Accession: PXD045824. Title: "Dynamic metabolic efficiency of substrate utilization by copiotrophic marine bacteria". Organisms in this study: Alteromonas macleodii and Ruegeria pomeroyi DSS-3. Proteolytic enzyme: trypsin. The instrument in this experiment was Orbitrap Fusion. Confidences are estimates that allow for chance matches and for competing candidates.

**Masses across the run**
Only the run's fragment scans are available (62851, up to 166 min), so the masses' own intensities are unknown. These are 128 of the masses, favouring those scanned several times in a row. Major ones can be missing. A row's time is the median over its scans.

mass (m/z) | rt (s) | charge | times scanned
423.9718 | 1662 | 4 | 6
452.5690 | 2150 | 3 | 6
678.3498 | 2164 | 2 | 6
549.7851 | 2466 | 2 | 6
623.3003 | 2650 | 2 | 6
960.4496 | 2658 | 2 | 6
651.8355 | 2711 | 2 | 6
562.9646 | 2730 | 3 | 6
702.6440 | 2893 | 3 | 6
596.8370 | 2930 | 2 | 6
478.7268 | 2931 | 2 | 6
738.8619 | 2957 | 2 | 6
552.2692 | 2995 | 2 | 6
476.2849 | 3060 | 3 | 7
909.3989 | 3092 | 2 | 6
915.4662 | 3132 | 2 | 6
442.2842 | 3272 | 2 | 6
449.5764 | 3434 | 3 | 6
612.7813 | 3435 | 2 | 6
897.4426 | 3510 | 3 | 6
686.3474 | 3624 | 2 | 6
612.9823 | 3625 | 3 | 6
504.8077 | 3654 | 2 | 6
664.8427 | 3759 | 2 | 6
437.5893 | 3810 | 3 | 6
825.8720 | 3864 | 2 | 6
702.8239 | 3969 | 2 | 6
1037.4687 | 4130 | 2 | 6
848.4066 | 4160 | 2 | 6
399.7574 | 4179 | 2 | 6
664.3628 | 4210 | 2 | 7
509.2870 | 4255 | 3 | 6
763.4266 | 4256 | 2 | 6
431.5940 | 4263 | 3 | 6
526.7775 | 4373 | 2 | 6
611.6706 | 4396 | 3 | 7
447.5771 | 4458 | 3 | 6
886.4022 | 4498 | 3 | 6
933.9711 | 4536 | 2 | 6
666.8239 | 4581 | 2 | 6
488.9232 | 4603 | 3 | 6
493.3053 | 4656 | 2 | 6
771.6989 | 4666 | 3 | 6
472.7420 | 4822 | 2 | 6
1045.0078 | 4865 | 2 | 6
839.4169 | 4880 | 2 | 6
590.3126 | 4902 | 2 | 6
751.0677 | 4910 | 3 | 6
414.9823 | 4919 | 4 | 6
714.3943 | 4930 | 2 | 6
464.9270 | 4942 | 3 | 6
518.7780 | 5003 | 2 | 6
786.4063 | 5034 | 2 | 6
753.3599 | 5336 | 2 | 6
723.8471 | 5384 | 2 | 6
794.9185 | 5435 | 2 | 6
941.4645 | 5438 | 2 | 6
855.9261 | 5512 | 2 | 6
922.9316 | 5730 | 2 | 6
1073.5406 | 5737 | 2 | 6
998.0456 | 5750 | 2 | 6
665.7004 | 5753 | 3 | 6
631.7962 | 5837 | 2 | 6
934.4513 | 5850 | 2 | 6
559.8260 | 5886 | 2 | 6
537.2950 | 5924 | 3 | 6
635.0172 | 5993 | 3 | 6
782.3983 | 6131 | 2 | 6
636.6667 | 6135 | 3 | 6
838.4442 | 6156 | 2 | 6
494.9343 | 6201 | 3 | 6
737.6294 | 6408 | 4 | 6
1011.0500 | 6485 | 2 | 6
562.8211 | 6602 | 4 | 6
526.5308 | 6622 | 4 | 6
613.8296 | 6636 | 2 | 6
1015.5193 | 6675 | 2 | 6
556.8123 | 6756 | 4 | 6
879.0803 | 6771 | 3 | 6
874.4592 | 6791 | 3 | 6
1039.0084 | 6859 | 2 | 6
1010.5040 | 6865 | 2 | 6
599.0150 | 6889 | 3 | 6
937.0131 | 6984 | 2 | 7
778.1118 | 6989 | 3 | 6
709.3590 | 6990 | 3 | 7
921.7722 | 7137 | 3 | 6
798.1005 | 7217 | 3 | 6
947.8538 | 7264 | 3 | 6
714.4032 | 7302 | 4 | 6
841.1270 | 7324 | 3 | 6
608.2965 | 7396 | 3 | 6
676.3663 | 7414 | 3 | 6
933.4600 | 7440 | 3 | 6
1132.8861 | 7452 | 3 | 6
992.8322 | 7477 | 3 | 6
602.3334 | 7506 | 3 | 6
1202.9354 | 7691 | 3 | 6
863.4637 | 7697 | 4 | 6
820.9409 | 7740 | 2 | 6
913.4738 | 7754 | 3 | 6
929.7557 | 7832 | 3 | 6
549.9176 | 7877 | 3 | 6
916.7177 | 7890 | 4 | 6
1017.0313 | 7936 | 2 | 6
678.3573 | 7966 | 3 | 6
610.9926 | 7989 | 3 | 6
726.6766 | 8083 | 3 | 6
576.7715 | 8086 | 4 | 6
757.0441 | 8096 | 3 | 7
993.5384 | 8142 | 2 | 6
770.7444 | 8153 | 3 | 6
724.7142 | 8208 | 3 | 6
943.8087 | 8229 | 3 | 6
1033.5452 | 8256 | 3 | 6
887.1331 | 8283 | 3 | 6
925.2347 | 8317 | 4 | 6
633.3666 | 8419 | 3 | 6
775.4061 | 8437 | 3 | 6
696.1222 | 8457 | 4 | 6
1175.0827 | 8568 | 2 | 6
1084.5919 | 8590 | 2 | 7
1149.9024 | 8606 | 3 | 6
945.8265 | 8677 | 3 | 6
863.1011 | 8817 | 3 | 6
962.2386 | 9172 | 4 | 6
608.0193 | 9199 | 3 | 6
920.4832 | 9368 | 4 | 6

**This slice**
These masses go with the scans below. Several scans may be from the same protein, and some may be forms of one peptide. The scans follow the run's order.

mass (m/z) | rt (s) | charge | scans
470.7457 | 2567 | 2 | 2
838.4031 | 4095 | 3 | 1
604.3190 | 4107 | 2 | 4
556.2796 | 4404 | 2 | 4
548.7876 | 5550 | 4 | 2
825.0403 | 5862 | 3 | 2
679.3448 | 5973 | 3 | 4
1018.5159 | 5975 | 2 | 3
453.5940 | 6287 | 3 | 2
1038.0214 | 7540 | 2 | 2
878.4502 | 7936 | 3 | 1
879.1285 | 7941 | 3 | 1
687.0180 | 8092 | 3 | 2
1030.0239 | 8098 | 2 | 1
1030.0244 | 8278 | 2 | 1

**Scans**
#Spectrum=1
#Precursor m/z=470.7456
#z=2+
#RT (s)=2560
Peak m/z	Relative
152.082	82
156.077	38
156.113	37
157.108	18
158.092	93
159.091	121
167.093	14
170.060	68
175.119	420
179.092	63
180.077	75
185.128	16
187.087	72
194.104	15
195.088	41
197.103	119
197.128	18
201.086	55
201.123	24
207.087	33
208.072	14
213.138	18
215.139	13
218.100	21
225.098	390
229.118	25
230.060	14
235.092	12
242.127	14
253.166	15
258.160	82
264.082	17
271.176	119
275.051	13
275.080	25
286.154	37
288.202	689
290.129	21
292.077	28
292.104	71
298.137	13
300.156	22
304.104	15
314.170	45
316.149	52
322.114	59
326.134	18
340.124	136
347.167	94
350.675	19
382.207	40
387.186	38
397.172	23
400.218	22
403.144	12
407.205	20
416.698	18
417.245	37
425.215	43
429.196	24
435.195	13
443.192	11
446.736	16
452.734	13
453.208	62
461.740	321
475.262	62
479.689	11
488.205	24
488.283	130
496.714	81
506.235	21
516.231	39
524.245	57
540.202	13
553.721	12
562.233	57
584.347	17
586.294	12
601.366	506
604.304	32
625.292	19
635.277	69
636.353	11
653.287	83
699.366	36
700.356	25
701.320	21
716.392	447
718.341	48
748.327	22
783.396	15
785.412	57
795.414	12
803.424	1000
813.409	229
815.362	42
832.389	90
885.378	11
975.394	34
Identified fragments:
175.119,y1
288.202,y2
417.245,y3
488.283,y4
601.366,y5
716.392,y6
803.424,y7
225.098,b2
340.124,b3
453.208,b4
524.245,b5
653.287,b6
157.108,y1-H2O
158.092,y1-NH3
271.176,y2-NH3
400.218,y3-NH3
699.366,y6-NH3
785.412,y7-H2O
207.087,b2-H2O
322.114,b3-H2O
435.195,b4-H2O
218.100,b4-H2O^2
506.235,b5-H2O
635.277,b6-H2O
197.103,a2
425.215,a4
625.292,a6
461.740,p-H2O^2
185.128,int IA
201.086,int AE
201.123,int DI-CO
229.118,int DI
298.137,int SDI-H2O
300.156,int DIA
314.170,int IAE
316.149,int SDI
387.186,int SDIA
429.196,int DIAE
Ranking: {"HSDIAELR": 0.99}
From: Succinate--CoA ligase [ADP-forming] subunit beta (sucC, Q5LXC4)
Probably mixed in: VWMC(+57.02)NNEKGDR [z=3] - b2 286.154, y3 347.167, y4 475.262, y5 604.304, y7 832.389

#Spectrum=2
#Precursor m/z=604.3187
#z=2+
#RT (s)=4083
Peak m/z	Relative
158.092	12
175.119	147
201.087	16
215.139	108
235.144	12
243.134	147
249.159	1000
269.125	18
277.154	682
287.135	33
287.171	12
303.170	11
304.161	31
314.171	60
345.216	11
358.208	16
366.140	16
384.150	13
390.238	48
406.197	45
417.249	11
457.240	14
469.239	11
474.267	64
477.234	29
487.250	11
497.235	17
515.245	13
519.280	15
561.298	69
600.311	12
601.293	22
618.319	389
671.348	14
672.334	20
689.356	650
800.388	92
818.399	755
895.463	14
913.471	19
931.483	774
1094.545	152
Identified fragments:
175.119,y1
304.161,y2
417.249,y3
474.267,y4
561.298,y5
618.319,y6
689.356,y7
818.399,y8
931.483,y9
1094.545,y10
277.154,b2
390.238,b3
519.280,b4
158.092,y1-NH3
287.135,y2-NH3
457.240,y4-NH3
600.311,y6-H2O
601.293,y6-NH3
671.348,y7-H2O
672.334,y7-NH3
800.388,y8-H2O
913.471,y9-H2O
249.159,a2
201.087,int EA
215.139,int IE-CO
243.134,int IE
314.171,int IEA
406.197,int YIE
477.234,int YIEA
Ranking: {"IYIEAGSGIER": 0.99}
From: Succinate--CoA ligase [ADP-forming] subunit beta (sucC, Q5LXC4)

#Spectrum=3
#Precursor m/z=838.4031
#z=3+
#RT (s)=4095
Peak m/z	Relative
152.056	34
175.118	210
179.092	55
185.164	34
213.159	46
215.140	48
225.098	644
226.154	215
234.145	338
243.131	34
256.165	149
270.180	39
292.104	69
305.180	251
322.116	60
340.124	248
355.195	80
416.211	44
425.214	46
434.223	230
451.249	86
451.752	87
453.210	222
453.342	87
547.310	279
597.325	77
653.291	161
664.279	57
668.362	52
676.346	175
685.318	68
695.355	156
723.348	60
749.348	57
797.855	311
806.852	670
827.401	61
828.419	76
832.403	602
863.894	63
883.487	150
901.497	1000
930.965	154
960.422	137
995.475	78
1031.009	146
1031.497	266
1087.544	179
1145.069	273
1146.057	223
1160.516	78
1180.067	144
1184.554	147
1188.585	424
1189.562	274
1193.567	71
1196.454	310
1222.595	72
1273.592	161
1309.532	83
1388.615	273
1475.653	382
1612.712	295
Compared with scan 1, the neutral mass is about 1572.71 Da heavier. Recurring here: scan 1's b2, b3, b4 and b6.
Identified fragments:
234.145,y2
305.180,y3
434.223,y4
547.310,y5
676.346,y6
901.497,y8
451.249,y8^2
930.965,y16^2
995.475,y17^2
1031.009,y18^2
1087.544,y19^2
1145.069,y20^2
1188.585,y21^2
225.098,b2
340.124,b3
453.210,b4
653.291,b6
749.348,b13^2
1612.712,b14
806.852,b14^2
416.211,y4-H2O
883.487,y8-H2O
1180.067,y21-NH3^2
322.116,b3-H2O
797.855,b14-H2O^2
1031.497,b18-H2O^2
425.214,a4
832.403,p-H2O^3
226.154,int PK
355.195,int PKE
597.325,int PKELE
668.362,int PKELEA
451.752,y8^2 isotope
Ranking: {"HSDIAELRDTTEEDPKELEASK": 0.99}
From: Succinate--CoA ligase [ADP-forming] subunit beta (sucC, Q5LXC4)

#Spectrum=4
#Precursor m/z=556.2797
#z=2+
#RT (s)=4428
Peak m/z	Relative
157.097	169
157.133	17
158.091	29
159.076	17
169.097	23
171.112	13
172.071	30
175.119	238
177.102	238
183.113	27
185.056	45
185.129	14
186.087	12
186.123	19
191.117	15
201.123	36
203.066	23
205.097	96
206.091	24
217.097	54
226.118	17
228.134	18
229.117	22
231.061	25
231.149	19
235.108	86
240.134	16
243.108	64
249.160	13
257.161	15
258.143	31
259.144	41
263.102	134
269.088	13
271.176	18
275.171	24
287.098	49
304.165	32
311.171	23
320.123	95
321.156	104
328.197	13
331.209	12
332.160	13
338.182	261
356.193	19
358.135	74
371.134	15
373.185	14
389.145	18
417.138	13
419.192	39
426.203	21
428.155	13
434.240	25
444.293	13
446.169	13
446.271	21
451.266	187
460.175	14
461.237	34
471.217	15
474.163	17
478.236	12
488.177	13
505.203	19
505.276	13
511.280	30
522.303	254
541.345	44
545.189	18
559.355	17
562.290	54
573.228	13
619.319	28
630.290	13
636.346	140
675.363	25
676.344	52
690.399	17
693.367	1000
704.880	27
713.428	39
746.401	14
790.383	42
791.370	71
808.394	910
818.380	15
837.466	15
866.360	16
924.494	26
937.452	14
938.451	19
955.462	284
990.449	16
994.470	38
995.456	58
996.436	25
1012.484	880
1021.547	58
Identified fragments:
175.119,y1
338.182,y2
451.266,y3
522.303,y4
636.346,y5
693.367,y6
808.394,y7
955.462,y8
478.236,y8^2
1012.484,y9
157.097,b2
304.165,b3
419.192,b4
158.091,y1-NH3
321.156,y2-NH3
434.240,y3-NH3
505.276,y4-NH3
619.319,y5-NH3
676.344,y6-NH3
790.383,y7-H2O
791.370,y7-NH3
994.470,y9-H2O
995.456,y9-NH3
573.228,b6-NH3
157.133,int AI-CO
172.071,int GN
177.102,int GF-CO
185.129,int AI
186.087,int NA
205.097,int GF
235.108,int FD-CO
243.108,int GNA
263.102,int FD
287.098,int DGN
320.123,int GFD
356.193,int GNAI
358.135,int DGNA
Ranking: {"VGFDGNAIYR": 0.99}
From: Succinate--CoA ligase [ADP-forming] subunit beta (sucC, Q5LXC4)

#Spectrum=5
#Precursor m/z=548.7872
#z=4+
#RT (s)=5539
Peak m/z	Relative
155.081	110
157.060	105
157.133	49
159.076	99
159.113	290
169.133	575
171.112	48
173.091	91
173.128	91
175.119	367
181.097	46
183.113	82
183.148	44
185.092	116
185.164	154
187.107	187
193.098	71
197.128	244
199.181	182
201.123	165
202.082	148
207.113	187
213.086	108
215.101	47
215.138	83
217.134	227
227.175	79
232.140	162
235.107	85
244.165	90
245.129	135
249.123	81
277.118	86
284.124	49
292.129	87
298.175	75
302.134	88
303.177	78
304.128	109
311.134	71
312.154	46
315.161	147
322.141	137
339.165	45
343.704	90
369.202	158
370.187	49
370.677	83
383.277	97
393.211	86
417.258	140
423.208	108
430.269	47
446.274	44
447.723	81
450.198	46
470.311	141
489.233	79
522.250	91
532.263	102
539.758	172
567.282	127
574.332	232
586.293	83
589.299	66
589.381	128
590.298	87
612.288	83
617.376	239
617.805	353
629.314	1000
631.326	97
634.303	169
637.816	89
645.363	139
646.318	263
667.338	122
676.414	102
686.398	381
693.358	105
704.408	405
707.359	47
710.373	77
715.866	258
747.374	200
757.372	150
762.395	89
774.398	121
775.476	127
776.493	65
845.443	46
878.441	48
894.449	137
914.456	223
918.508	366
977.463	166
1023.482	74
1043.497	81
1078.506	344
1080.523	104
Identified fragments:
175.119,y1
393.211,y6^2
567.282,y9^2
617.805,y10^2
667.338,y11^2
715.866,y12^2
227.175,b2
762.395,b7
707.359,y12-NH3^2
199.181,a2
Ranking: {"ILSFSVDPVTGYQPYHGRR": 0.90}
From: Succinate--CoA ligase [ADP-forming] subunit beta (sucC, Q5LXC4)

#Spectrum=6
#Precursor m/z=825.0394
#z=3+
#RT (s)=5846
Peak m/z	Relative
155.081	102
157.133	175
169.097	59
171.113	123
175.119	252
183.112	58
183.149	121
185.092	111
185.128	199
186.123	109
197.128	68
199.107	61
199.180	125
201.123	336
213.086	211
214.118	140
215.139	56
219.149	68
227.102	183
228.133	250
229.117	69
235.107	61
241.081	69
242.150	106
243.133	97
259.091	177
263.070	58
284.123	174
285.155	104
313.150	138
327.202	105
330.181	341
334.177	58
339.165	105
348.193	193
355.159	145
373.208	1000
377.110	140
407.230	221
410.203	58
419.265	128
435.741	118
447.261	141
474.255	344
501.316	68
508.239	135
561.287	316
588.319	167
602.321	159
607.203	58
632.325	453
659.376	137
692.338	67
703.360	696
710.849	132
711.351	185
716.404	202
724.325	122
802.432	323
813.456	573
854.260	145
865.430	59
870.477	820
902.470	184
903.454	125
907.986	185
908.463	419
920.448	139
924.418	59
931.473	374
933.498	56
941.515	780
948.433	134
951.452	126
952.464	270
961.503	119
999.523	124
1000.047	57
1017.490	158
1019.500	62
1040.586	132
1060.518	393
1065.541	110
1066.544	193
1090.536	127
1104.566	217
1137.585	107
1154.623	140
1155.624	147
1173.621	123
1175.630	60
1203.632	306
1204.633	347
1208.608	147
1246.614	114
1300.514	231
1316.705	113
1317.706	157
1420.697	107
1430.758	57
Identified fragments:
373.208,y3
474.255,y4
561.287,y5
632.325,y6
703.360,y7
802.432,y8
931.473,y9
1060.518,y10
201.123,b2
348.193,b3
447.261,b4
924.418,b8
1300.514,b12
229.117,y4-NH3^2
183.112,b2-H2O
330.181,b3-H2O
419.265,a4
242.150,int VAA
334.177,int SFV
377.110,int GGM(+15.99)D
Ranking: {"ISFVC(+57.02)STEGGM(+15.99)DIEEVAASTPEK": 0.99}
From: Succinate--CoA ligase [ADP-forming] subunit beta (sucC, Q5LXC4)
Probably mixed in: LASGEEIHAPVVINVAGPGSAIVNR [z=3] - y1 175.119, b2 185.128, y4 501.316, y7 716.404, y8 813.456, y9 870.477, y10 941.515, y11 1040.586, b11 1104.566, y12 1154.623, b12 1203.632, b14 1430.758

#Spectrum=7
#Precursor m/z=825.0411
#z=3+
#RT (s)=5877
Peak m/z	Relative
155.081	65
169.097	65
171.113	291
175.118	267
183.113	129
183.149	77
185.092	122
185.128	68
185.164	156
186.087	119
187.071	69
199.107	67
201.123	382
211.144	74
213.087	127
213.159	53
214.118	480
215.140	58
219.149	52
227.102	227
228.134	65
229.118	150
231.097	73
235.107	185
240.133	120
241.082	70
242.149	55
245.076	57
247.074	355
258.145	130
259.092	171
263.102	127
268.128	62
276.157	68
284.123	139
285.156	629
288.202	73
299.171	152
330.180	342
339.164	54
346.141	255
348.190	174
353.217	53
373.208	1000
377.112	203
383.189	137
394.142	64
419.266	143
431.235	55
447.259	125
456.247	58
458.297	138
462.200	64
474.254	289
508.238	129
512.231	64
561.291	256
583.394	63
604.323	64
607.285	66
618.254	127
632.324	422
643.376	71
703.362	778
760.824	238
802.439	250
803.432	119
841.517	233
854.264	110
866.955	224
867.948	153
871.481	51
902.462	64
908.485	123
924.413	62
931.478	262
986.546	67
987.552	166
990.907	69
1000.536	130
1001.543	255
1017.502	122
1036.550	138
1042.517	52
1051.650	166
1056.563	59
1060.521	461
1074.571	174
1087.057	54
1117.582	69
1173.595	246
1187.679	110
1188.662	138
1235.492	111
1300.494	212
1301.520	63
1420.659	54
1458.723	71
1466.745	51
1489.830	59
The same precursor as scan 6. The peaks in common include that scan's y3, y4, y5, y6, y7, y8, y9 and y10.
Identified fragments:
276.157,y2
373.208,y3
474.254,y4
561.291,y5
632.324,y6
703.362,y7
802.439,y8
931.478,y9
1060.521,y10
1173.595,y11
201.123,b2
348.190,b3
447.259,b4
607.285,b5
924.413,b8
258.145,y2-H2O
456.247,y4-H2O
229.118,y4-NH3^2
183.113,b2-H2O
330.180,b3-H2O
419.266,a4
242.149,int VAA
377.112,int GGM(+15.99)D
Ranking: {"ISFVC(+57.02)STEGGM(+15.99)DIEEVAASTPEK": 0.99}
From: Succinate--CoA ligase [ADP-forming] subunit beta (sucC, Q5LXC4)

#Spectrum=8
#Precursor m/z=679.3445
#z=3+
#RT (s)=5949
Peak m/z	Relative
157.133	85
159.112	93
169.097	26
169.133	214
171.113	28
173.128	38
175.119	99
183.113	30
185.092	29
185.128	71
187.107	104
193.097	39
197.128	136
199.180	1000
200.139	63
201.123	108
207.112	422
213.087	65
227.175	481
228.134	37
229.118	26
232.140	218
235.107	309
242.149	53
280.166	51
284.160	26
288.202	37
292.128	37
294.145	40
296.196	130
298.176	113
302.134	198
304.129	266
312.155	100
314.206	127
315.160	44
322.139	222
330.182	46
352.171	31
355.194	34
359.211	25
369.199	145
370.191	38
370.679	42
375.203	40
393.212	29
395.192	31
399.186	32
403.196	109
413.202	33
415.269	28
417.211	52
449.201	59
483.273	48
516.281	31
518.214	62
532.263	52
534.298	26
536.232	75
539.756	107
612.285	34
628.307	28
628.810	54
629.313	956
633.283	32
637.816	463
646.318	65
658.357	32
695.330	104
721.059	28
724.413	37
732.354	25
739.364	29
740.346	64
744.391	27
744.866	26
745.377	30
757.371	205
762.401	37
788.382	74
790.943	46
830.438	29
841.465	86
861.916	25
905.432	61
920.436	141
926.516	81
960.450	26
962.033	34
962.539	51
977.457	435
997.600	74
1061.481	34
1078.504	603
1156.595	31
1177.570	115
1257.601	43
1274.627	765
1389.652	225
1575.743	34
Compared with scan 5, the neutral mass is about 156.11 Da lighter. Recurring here: that scan's b2, b7 and y1. Moved by the same mass, divided by the ion's charge: scan 5's y6^2 to 315.160 (y5^2 here), y10^2 to 539.756 (y9^2 here), y12^2 to 637.816 (y11^2 here).
Identified fragments:
175.119,y1
232.140,y2
369.199,y3
532.263,y4
629.313,y5
315.160,y5^2
757.371,y6
920.436,y7
977.457,y8
1078.504,y9
539.756,y9^2
1177.570,y10
1274.627,y11
637.816,y11^2
1389.652,y12
695.330,y12^2
744.866,y13^2
1575.743,y14
788.382,y14^2
861.916,y15^2
905.432,y16^2
227.175,b2
314.206,b3
762.401,b7
352.171,y3-NH3
612.285,y5-NH3
740.346,y6-NH3
370.679,y6-NH3^2
1061.481,y9-NH3
1257.601,y11-NH3
628.810,y11-H2O^2
296.196,b3-H2O
744.391,b7-H2O
199.180,a2
159.112,int SV-CO
169.097,int SV-H2O
169.133,int PV-CO
173.128,int LS-CO
183.113,int LS-H2O
185.092,int DP-CO
187.107,int SV
197.128,int PV
201.123,int LS
207.112,int SF-CO
213.087,int DP
235.107,int SF
280.166,int PVT-H2O
292.128,int YQ
298.176,int PVT
302.134,int SVD
304.129,int SFS-H2O
312.155,int VDP
322.139,int SFS
355.194,int PVTG
399.186,int SVDP
413.202,int DPVT
449.201,int FSVD
646.318,int PVTGYQ
Ranking: {"ILSFSVDPVTGYQPYHGR": 0.99}
From: Succinate--CoA ligase [ADP-forming] subunit beta (sucC, Q5LXC4)

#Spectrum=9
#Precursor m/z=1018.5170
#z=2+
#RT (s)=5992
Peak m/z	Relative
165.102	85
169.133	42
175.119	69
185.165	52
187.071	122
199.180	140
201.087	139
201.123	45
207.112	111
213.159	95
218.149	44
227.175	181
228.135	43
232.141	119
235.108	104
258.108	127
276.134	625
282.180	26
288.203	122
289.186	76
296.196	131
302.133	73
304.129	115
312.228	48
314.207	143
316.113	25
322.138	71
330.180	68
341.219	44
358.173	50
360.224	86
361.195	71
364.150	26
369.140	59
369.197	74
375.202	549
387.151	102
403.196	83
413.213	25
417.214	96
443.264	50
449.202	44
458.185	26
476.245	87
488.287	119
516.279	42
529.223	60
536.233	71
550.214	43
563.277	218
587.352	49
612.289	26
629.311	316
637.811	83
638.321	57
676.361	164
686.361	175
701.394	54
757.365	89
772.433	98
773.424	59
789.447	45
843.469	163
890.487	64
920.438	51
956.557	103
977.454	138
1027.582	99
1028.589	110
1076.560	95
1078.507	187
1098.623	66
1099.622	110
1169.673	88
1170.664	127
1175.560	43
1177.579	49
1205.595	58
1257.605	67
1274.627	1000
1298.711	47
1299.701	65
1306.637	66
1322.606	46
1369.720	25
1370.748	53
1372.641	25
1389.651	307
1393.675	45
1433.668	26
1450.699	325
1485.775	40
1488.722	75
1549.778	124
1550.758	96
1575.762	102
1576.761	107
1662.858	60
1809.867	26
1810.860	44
Same neutral mass as scan 8, in a different charge state. Shared peaks include that scan's y7, y8, y9, y10, y11, y11^2, y12 and y14.
Identified fragments:
175.119,y1
232.141,y2
369.197,y3
629.311,y5
757.365,y6
920.438,y7
977.454,y8
1078.507,y9
1177.579,y10
1274.627,y11
637.811,y11^2
1389.651,y12
1488.722,y13
1575.762,y14
1809.867,y16
227.175,b2
314.207,b3
612.289,y5-NH3
1257.605,y11-NH3
1372.641,y12-NH3
296.196,b3-H2O
443.264,b4-H2O
199.180,a2
302.133,int SVD
304.129,int SFS-H2O
322.138,int SFS
449.202,int FSVD
1576.761,y14 isotope
1810.860,y16 isotope
Ranking: {"ILSFSVDPVTGYQPYHGR": 0.99}
From: Succinate--CoA ligase [ADP-forming] subunit beta (sucC, Q5LXC4)
Probably mixed in: GEAEYDAEAAALAANNLAAAK [z=2] - b2 187.071, y2 218.149, b3 258.108, y3 289.186, y4 360.224, b4 387.151, b5 550.214, y6 587.352, y7 701.394, y8 772.433, y9 843.469, y10 956.557, y11 1027.582, y12 1098.623, y14 1298.711

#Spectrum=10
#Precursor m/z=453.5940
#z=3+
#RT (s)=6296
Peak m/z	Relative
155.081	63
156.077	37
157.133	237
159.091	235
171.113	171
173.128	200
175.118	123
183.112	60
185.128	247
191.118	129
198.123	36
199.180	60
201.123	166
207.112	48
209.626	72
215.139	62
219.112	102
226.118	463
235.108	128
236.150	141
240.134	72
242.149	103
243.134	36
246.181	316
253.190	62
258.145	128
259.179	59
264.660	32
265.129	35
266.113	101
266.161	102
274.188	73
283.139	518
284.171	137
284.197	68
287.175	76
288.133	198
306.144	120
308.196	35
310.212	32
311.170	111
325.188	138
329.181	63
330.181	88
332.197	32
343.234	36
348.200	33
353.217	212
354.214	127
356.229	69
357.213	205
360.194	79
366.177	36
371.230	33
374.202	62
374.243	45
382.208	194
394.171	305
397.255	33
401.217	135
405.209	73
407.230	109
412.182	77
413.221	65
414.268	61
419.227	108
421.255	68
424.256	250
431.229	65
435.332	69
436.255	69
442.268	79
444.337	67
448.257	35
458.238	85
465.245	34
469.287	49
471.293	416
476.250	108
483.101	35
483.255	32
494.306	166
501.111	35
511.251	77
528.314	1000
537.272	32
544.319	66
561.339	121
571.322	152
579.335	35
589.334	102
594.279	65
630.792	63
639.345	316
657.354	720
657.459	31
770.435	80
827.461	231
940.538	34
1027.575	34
Identified fragments:
246.181,y2
374.243,y3
471.293,y4
236.150,y4^2
528.314,y5
264.660,y5^2
657.354,y6
329.181,y6^2
770.435,y7
827.461,y8
940.538,y9
1027.575,y10
185.128,b2
332.197,b3
419.227,b4
589.334,b6
356.229,y3-H2O
357.213,y3-NH3
639.345,y6-H2O
401.217,b4-H2O
571.322,b6-H2O
157.133,a2
561.339,a6
240.134,int SLG-H2O
258.145,int SLG
283.139,int GPQ
284.197,int LGL
288.133,int AFS-H2O
306.144,int AFS
325.188,int PQV
371.230,int SLGL
382.208,int GPQV
405.209,int FSLG
412.182,int EGPQ
Ranking: {"IAFSLGLEGPQVK": 0.99}
From: Succinate--CoA ligase [ADP-forming] subunit beta (sucC, Q5LXC4)

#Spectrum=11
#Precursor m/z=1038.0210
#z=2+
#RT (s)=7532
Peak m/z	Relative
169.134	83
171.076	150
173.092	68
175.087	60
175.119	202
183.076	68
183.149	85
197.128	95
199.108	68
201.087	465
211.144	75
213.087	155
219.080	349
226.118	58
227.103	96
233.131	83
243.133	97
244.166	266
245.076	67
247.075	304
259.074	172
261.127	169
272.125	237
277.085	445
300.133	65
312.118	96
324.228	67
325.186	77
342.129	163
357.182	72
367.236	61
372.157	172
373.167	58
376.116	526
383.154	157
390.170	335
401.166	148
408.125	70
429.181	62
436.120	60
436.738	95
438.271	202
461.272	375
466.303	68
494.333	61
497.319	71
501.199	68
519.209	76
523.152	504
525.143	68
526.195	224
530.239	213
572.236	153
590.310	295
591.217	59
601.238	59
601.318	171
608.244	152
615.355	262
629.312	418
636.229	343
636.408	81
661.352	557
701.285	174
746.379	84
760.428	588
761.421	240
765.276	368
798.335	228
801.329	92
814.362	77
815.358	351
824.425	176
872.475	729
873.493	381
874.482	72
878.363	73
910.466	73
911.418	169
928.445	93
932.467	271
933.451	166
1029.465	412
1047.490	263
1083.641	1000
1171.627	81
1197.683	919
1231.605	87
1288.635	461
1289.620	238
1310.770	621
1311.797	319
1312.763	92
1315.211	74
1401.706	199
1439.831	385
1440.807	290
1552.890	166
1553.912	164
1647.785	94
Identified fragments:
461.272,y5
590.310,y6
661.352,y7
760.428,y8
873.493,y9
1083.641,y11
1197.683,y12
1310.770,y13
1439.831,y14
1552.890,y15
247.075,b2
376.116,b3
523.152,b4
636.229,b5
765.276,b6
878.363,b7
572.236,b5-CH4SO
701.285,b6-CH4SO
814.362,b7-CH4SO
219.080,a2
608.244,a5
324.228,int PLI
325.186,int INP
372.157,int EM(+15.99)L-H2O
390.170,int EM(+15.99)L
408.125,int MEM(+15.99)
438.271,int INPL
494.333,int PLIVA
519.209,int EM(+15.99)LE
Ranking: {"DMEM(+15.99)LEINPLIVAEGGSLK": 0.99}
From: Succinate--CoA ligase [ADP-forming] subunit beta (sucC, Q5LXC4)

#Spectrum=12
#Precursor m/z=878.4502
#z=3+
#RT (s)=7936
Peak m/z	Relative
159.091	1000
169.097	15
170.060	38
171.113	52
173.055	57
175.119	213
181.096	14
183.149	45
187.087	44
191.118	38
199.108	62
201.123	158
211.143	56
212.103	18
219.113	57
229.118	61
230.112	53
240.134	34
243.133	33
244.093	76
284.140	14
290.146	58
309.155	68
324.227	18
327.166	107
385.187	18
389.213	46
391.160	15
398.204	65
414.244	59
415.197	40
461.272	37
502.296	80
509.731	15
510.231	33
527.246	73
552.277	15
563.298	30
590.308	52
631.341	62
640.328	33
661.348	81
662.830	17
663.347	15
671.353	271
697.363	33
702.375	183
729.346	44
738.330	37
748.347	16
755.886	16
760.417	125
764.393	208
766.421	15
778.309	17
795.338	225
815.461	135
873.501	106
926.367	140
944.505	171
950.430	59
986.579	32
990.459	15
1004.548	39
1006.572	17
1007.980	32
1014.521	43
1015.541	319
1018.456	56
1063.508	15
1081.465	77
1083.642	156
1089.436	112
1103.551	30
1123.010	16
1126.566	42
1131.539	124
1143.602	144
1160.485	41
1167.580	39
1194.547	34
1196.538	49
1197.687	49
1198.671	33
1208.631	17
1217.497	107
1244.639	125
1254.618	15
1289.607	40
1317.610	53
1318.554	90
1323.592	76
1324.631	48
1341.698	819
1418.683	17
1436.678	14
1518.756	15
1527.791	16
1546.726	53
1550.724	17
Relative to scan 11, the neutral mass is about 558.30 Da heavier. Shared peaks include scan 11's y5, y6, y7, y8, y9, y11 and y12. Shifted by that mass: that scan's b4 to 1081.465 (b9 here), b5 to 1194.547 (b10 here), b6 to 1323.592 (b11 here), b7 to 1436.678 (b12 here).
Identified fragments:
461.272,y5
590.308,y6
661.348,y7
760.417,y8
873.501,y9
986.579,y10
1083.642,y11
1197.687,y12
219.113,b2
950.430,b8
1081.465,b9
1194.547,b10
1323.592,b11
1436.678,b12
1550.724,b13
1418.683,b12-H2O
191.118,a2
Ranking: {"AFVEKDMEMLEINPLIVAEGGSLK": 0.90}
From: Succinate--CoA ligase [ADP-forming] subunit beta (sucC, Q5LXC4)
Probably mixed in: DGAFDDLRQLWTGAYMGNNGYDR [z=3] - b2 173.055, y1 175.119, b3 244.093, y2 290.146, b4 391.160, y4 510.231, y7 795.338, b9 1018.456, y9 1089.436, b10 1131.539, y11 1217.497, b14 1546.726

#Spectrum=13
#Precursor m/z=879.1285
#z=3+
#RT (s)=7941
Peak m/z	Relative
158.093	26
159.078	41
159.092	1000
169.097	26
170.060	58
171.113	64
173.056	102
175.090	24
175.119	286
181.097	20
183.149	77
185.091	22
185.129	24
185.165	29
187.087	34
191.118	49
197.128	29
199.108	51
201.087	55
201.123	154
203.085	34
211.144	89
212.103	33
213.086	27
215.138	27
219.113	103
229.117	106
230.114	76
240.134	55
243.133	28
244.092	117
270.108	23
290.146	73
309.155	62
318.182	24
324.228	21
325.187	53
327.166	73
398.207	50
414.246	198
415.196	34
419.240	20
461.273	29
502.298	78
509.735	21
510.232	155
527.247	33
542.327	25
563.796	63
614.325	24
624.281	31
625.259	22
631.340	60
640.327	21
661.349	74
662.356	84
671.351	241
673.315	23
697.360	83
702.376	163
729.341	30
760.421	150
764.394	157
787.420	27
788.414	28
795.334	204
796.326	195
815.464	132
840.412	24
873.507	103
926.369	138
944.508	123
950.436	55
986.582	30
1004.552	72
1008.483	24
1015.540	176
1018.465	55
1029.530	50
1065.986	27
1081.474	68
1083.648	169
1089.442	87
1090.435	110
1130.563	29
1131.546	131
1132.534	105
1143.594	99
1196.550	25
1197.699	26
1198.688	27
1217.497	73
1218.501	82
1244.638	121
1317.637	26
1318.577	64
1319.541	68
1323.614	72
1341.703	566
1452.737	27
Identified fragments:
461.273,y5
661.349,y7
760.421,y8
873.507,y9
986.582,y10
1083.648,y11
542.327,y11^2
1197.699,y12
219.113,b2
318.182,b3
950.436,b8
1081.474,b9
1323.614,b11
673.315,b6-NH3
191.118,a2
662.356,y7 isotope
Ranking: {"AFVEKDMEMLEINPLIVAEGGSLK isolated at M+2": 0.90}
From: Succinate--CoA ligase [ADP-forming] subunit beta (sucC, Q5LXC4)

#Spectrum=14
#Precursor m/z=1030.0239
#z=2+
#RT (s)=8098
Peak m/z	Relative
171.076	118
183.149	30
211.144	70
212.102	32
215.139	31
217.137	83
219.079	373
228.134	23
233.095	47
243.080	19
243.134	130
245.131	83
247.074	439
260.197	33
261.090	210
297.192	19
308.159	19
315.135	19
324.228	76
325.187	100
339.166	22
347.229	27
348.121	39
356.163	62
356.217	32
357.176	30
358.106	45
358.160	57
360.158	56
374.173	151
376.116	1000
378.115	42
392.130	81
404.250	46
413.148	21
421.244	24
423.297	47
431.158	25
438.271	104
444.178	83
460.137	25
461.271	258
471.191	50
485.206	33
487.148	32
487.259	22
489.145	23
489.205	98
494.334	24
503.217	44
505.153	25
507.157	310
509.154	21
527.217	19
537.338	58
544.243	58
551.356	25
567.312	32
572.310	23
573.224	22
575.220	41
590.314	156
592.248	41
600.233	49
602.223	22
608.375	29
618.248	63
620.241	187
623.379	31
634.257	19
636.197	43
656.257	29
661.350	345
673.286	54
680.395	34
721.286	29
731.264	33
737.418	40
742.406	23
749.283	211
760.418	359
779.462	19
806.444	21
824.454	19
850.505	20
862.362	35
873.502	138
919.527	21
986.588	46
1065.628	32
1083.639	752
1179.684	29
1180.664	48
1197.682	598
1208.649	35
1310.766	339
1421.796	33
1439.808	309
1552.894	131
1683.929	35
Relative to scan 11, this peptide measures about 15.99 Da lighter. Shared peaks include that scan's y7, y8, y9, y11, y12, y13, y14 and y15. Moved by the same mass: scan 11's b4 to 507.157, b5 to 620.241, b6 to 749.283, b7 to 862.362.
Identified fragments:
260.197,y2
347.229,y3
404.250,y4
461.271,y5
590.314,y6
661.350,y7
760.418,y8
873.502,y9
986.588,y10
1083.639,y11
1197.682,y12
1310.766,y13
1439.808,y14
1552.894,y15
1683.929,y16
247.074,b2
376.116,b3
507.157,b4
620.241,b5
749.283,b6
862.362,b7
742.406,y8-H2O
1065.628,y11-H2O
1180.664,y12-NH3
1421.796,y14-H2O
358.106,b3-H2O
489.145,b4-H2O
219.079,a2
348.121,a3
592.248,a5
721.286,a6
183.149,int PL-CO
211.144,int PL
212.102,int NP
215.139,int LE-CO
217.137,int ML-CO
228.134,int IN
233.095,int ME-CO
243.080,int ME-H2O
243.134,int LE
245.131,int ML
261.090,int ME
324.228,int PLI
325.187,int INP
339.166,int EIN-H2O
356.163,int EML-H2O
356.217,int LEI
357.176,int EIN
374.173,int EML
392.130,int MEM
423.297,int PLIV
438.271,int INPL
487.259,int MLEI
494.334,int PLIVA
503.217,int EMLE
623.379,int PLIVAE
Ranking: {"DMEMLEINPLIVAEGGSLK": 0.99}
From: Succinate--CoA ligase [ADP-forming] subunit beta (sucC, Q5LXC4)

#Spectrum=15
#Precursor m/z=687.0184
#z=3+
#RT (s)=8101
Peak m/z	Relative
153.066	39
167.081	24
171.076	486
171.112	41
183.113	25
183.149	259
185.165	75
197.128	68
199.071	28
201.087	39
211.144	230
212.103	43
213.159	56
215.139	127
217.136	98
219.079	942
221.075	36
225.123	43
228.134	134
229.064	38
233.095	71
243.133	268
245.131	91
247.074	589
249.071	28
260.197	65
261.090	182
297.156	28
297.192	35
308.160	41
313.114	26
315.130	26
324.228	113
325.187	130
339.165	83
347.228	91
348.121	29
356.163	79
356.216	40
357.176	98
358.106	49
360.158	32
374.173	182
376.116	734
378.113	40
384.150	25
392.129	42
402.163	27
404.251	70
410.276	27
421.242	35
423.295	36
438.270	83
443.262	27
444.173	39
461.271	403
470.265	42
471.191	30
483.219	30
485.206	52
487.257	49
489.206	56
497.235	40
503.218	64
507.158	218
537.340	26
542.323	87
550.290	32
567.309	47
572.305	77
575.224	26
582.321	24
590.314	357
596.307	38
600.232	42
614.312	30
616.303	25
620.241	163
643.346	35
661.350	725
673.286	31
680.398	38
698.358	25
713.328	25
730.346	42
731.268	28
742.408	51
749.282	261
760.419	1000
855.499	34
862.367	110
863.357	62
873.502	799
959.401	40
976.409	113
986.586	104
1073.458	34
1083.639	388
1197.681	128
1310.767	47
The same neutral mass as scan 14, at another charge and at about the same time. Shared peaks include scan 14's y6, y7, y8, y9, y10, y11, y12 and y13.
Identified fragments:
260.197,y2
347.228,y3
404.251,y4
461.271,y5
590.314,y6
661.350,y7
760.419,y8
873.502,y9
986.586,y10
1083.639,y11
542.323,y11^2
1197.681,y12
1310.767,y13
247.074,b2
376.116,b3
507.158,b4
620.241,b5
749.282,b6
862.367,b7
976.409,b8
1073.458,b9
443.262,y5-H2O
572.305,y6-H2O
643.346,y7-H2O
742.408,y8-H2O
855.499,y9-H2O
229.064,b2-H2O
358.106,b3-H2O
731.268,b6-H2O
219.079,a2
348.121,a3
171.112,int VA
183.149,int PL-CO
185.165,int IV-CO
201.087,int AE
211.144,int PL
212.103,int NP
213.159,int IV
215.139,int LE-CO
217.136,int ML-CO
225.123,int LE-H2O
228.134,int IN
233.095,int ME-CO
243.133,int LE
245.131,int ML
261.090,int ME
315.130,int AEGG
324.228,int PLI
325.187,int INP
339.165,int EIN-H2O
356.163,int EML-H2O
356.216,int LEI
357.176,int EIN
374.173,int EML
392.129,int MEM
423.295,int PLIV
438.270,int INPL
487.257,int MLEI
503.218,int EMLE
Ranking: {"DMEMLEINPLIVAEGGSLK": 0.99}
From: Succinate--CoA ligase [ADP-forming] subunit beta (sucC, Q5LXC4)

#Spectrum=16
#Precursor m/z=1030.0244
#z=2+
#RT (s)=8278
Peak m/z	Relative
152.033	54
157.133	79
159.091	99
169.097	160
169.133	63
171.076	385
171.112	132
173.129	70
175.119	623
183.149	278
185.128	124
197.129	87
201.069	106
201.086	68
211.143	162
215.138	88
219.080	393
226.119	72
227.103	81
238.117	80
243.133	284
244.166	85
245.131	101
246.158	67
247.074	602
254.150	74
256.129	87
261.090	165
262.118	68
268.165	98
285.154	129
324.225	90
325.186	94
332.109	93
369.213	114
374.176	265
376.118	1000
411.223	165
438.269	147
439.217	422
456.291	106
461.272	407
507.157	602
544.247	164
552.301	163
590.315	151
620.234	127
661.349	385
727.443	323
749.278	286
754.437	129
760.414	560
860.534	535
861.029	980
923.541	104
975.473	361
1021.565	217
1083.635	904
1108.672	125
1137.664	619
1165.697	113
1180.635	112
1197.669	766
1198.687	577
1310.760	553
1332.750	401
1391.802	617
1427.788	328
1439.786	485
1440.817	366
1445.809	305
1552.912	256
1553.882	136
The same neutral mass as scan 15, in a different charge state, but 3 min later. The peaks in common include scan 15's b6, y5, y6, y7, y8, y11, y12 and y13.
Identified fragments:
461.272,y5
590.315,y6
661.349,y7
760.414,y8
1083.635,y11
1197.669,y12
1310.760,y13
1439.786,y14
1552.912,y15
247.074,b2
376.118,b3
507.157,b4
620.234,b5
749.278,b6
1180.635,y12-NH3
219.080,a2
324.225,int PLI
325.186,int INP
374.176,int EML
438.269,int INPL
Ranking: {"DMEMLEINPLIVAEGGSLK": 0.99}
From: Succinate--CoA ligase [ADP-forming] subunit beta (sucC, Q5LXC4)

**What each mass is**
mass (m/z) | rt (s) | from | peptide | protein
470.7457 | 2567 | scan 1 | HSDIAELR | sucC
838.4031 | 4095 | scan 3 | HSDIAELRDTTEEDPKELEASK | sucC
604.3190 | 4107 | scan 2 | IYIEAGSGIER | sucC
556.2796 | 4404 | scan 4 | VGFDGNAIYR | sucC
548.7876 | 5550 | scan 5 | ILSFSVDPVTGYQPYHGRR | sucC
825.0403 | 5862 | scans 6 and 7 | ISFVC(+57.02)STEGGM(+15.99)DIEEVAASTPEK | sucC
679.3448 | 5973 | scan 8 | ILSFSVDPVTGYQPYHGR | sucC
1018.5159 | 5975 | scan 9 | ILSFSVDPVTGYQPYHGR | sucC
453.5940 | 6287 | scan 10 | IAFSLGLEGPQVK | sucC
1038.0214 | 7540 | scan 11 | DMEM(+15.99)LEINPLIVAEGGSLK | sucC
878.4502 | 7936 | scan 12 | AFVEKDMEMLEINPLIVAEGGSLK | sucC
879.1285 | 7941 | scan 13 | AFVEKDMEMLEINPLIVAEGGSLK isolated at M+2 | sucC
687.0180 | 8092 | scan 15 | DMEMLEINPLIVAEGGSLK | sucC
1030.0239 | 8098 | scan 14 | DMEMLEINPLIVAEGGSLK | sucC
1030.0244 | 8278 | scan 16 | DMEMLEINPLIVAEGGSLK | sucC

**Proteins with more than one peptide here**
- Scans 1, 2, 3, 4, 5, 6, 7, 8, 9, 10, 11, 12, 13, 14, 15 and 16: 10 peptides of Succinate--CoA ligase [ADP-forming] subunit beta (sucC, Q5LXC4). These scans cover residues 106-116, 131-185, 197-220 and 226-257 of its 397 residues.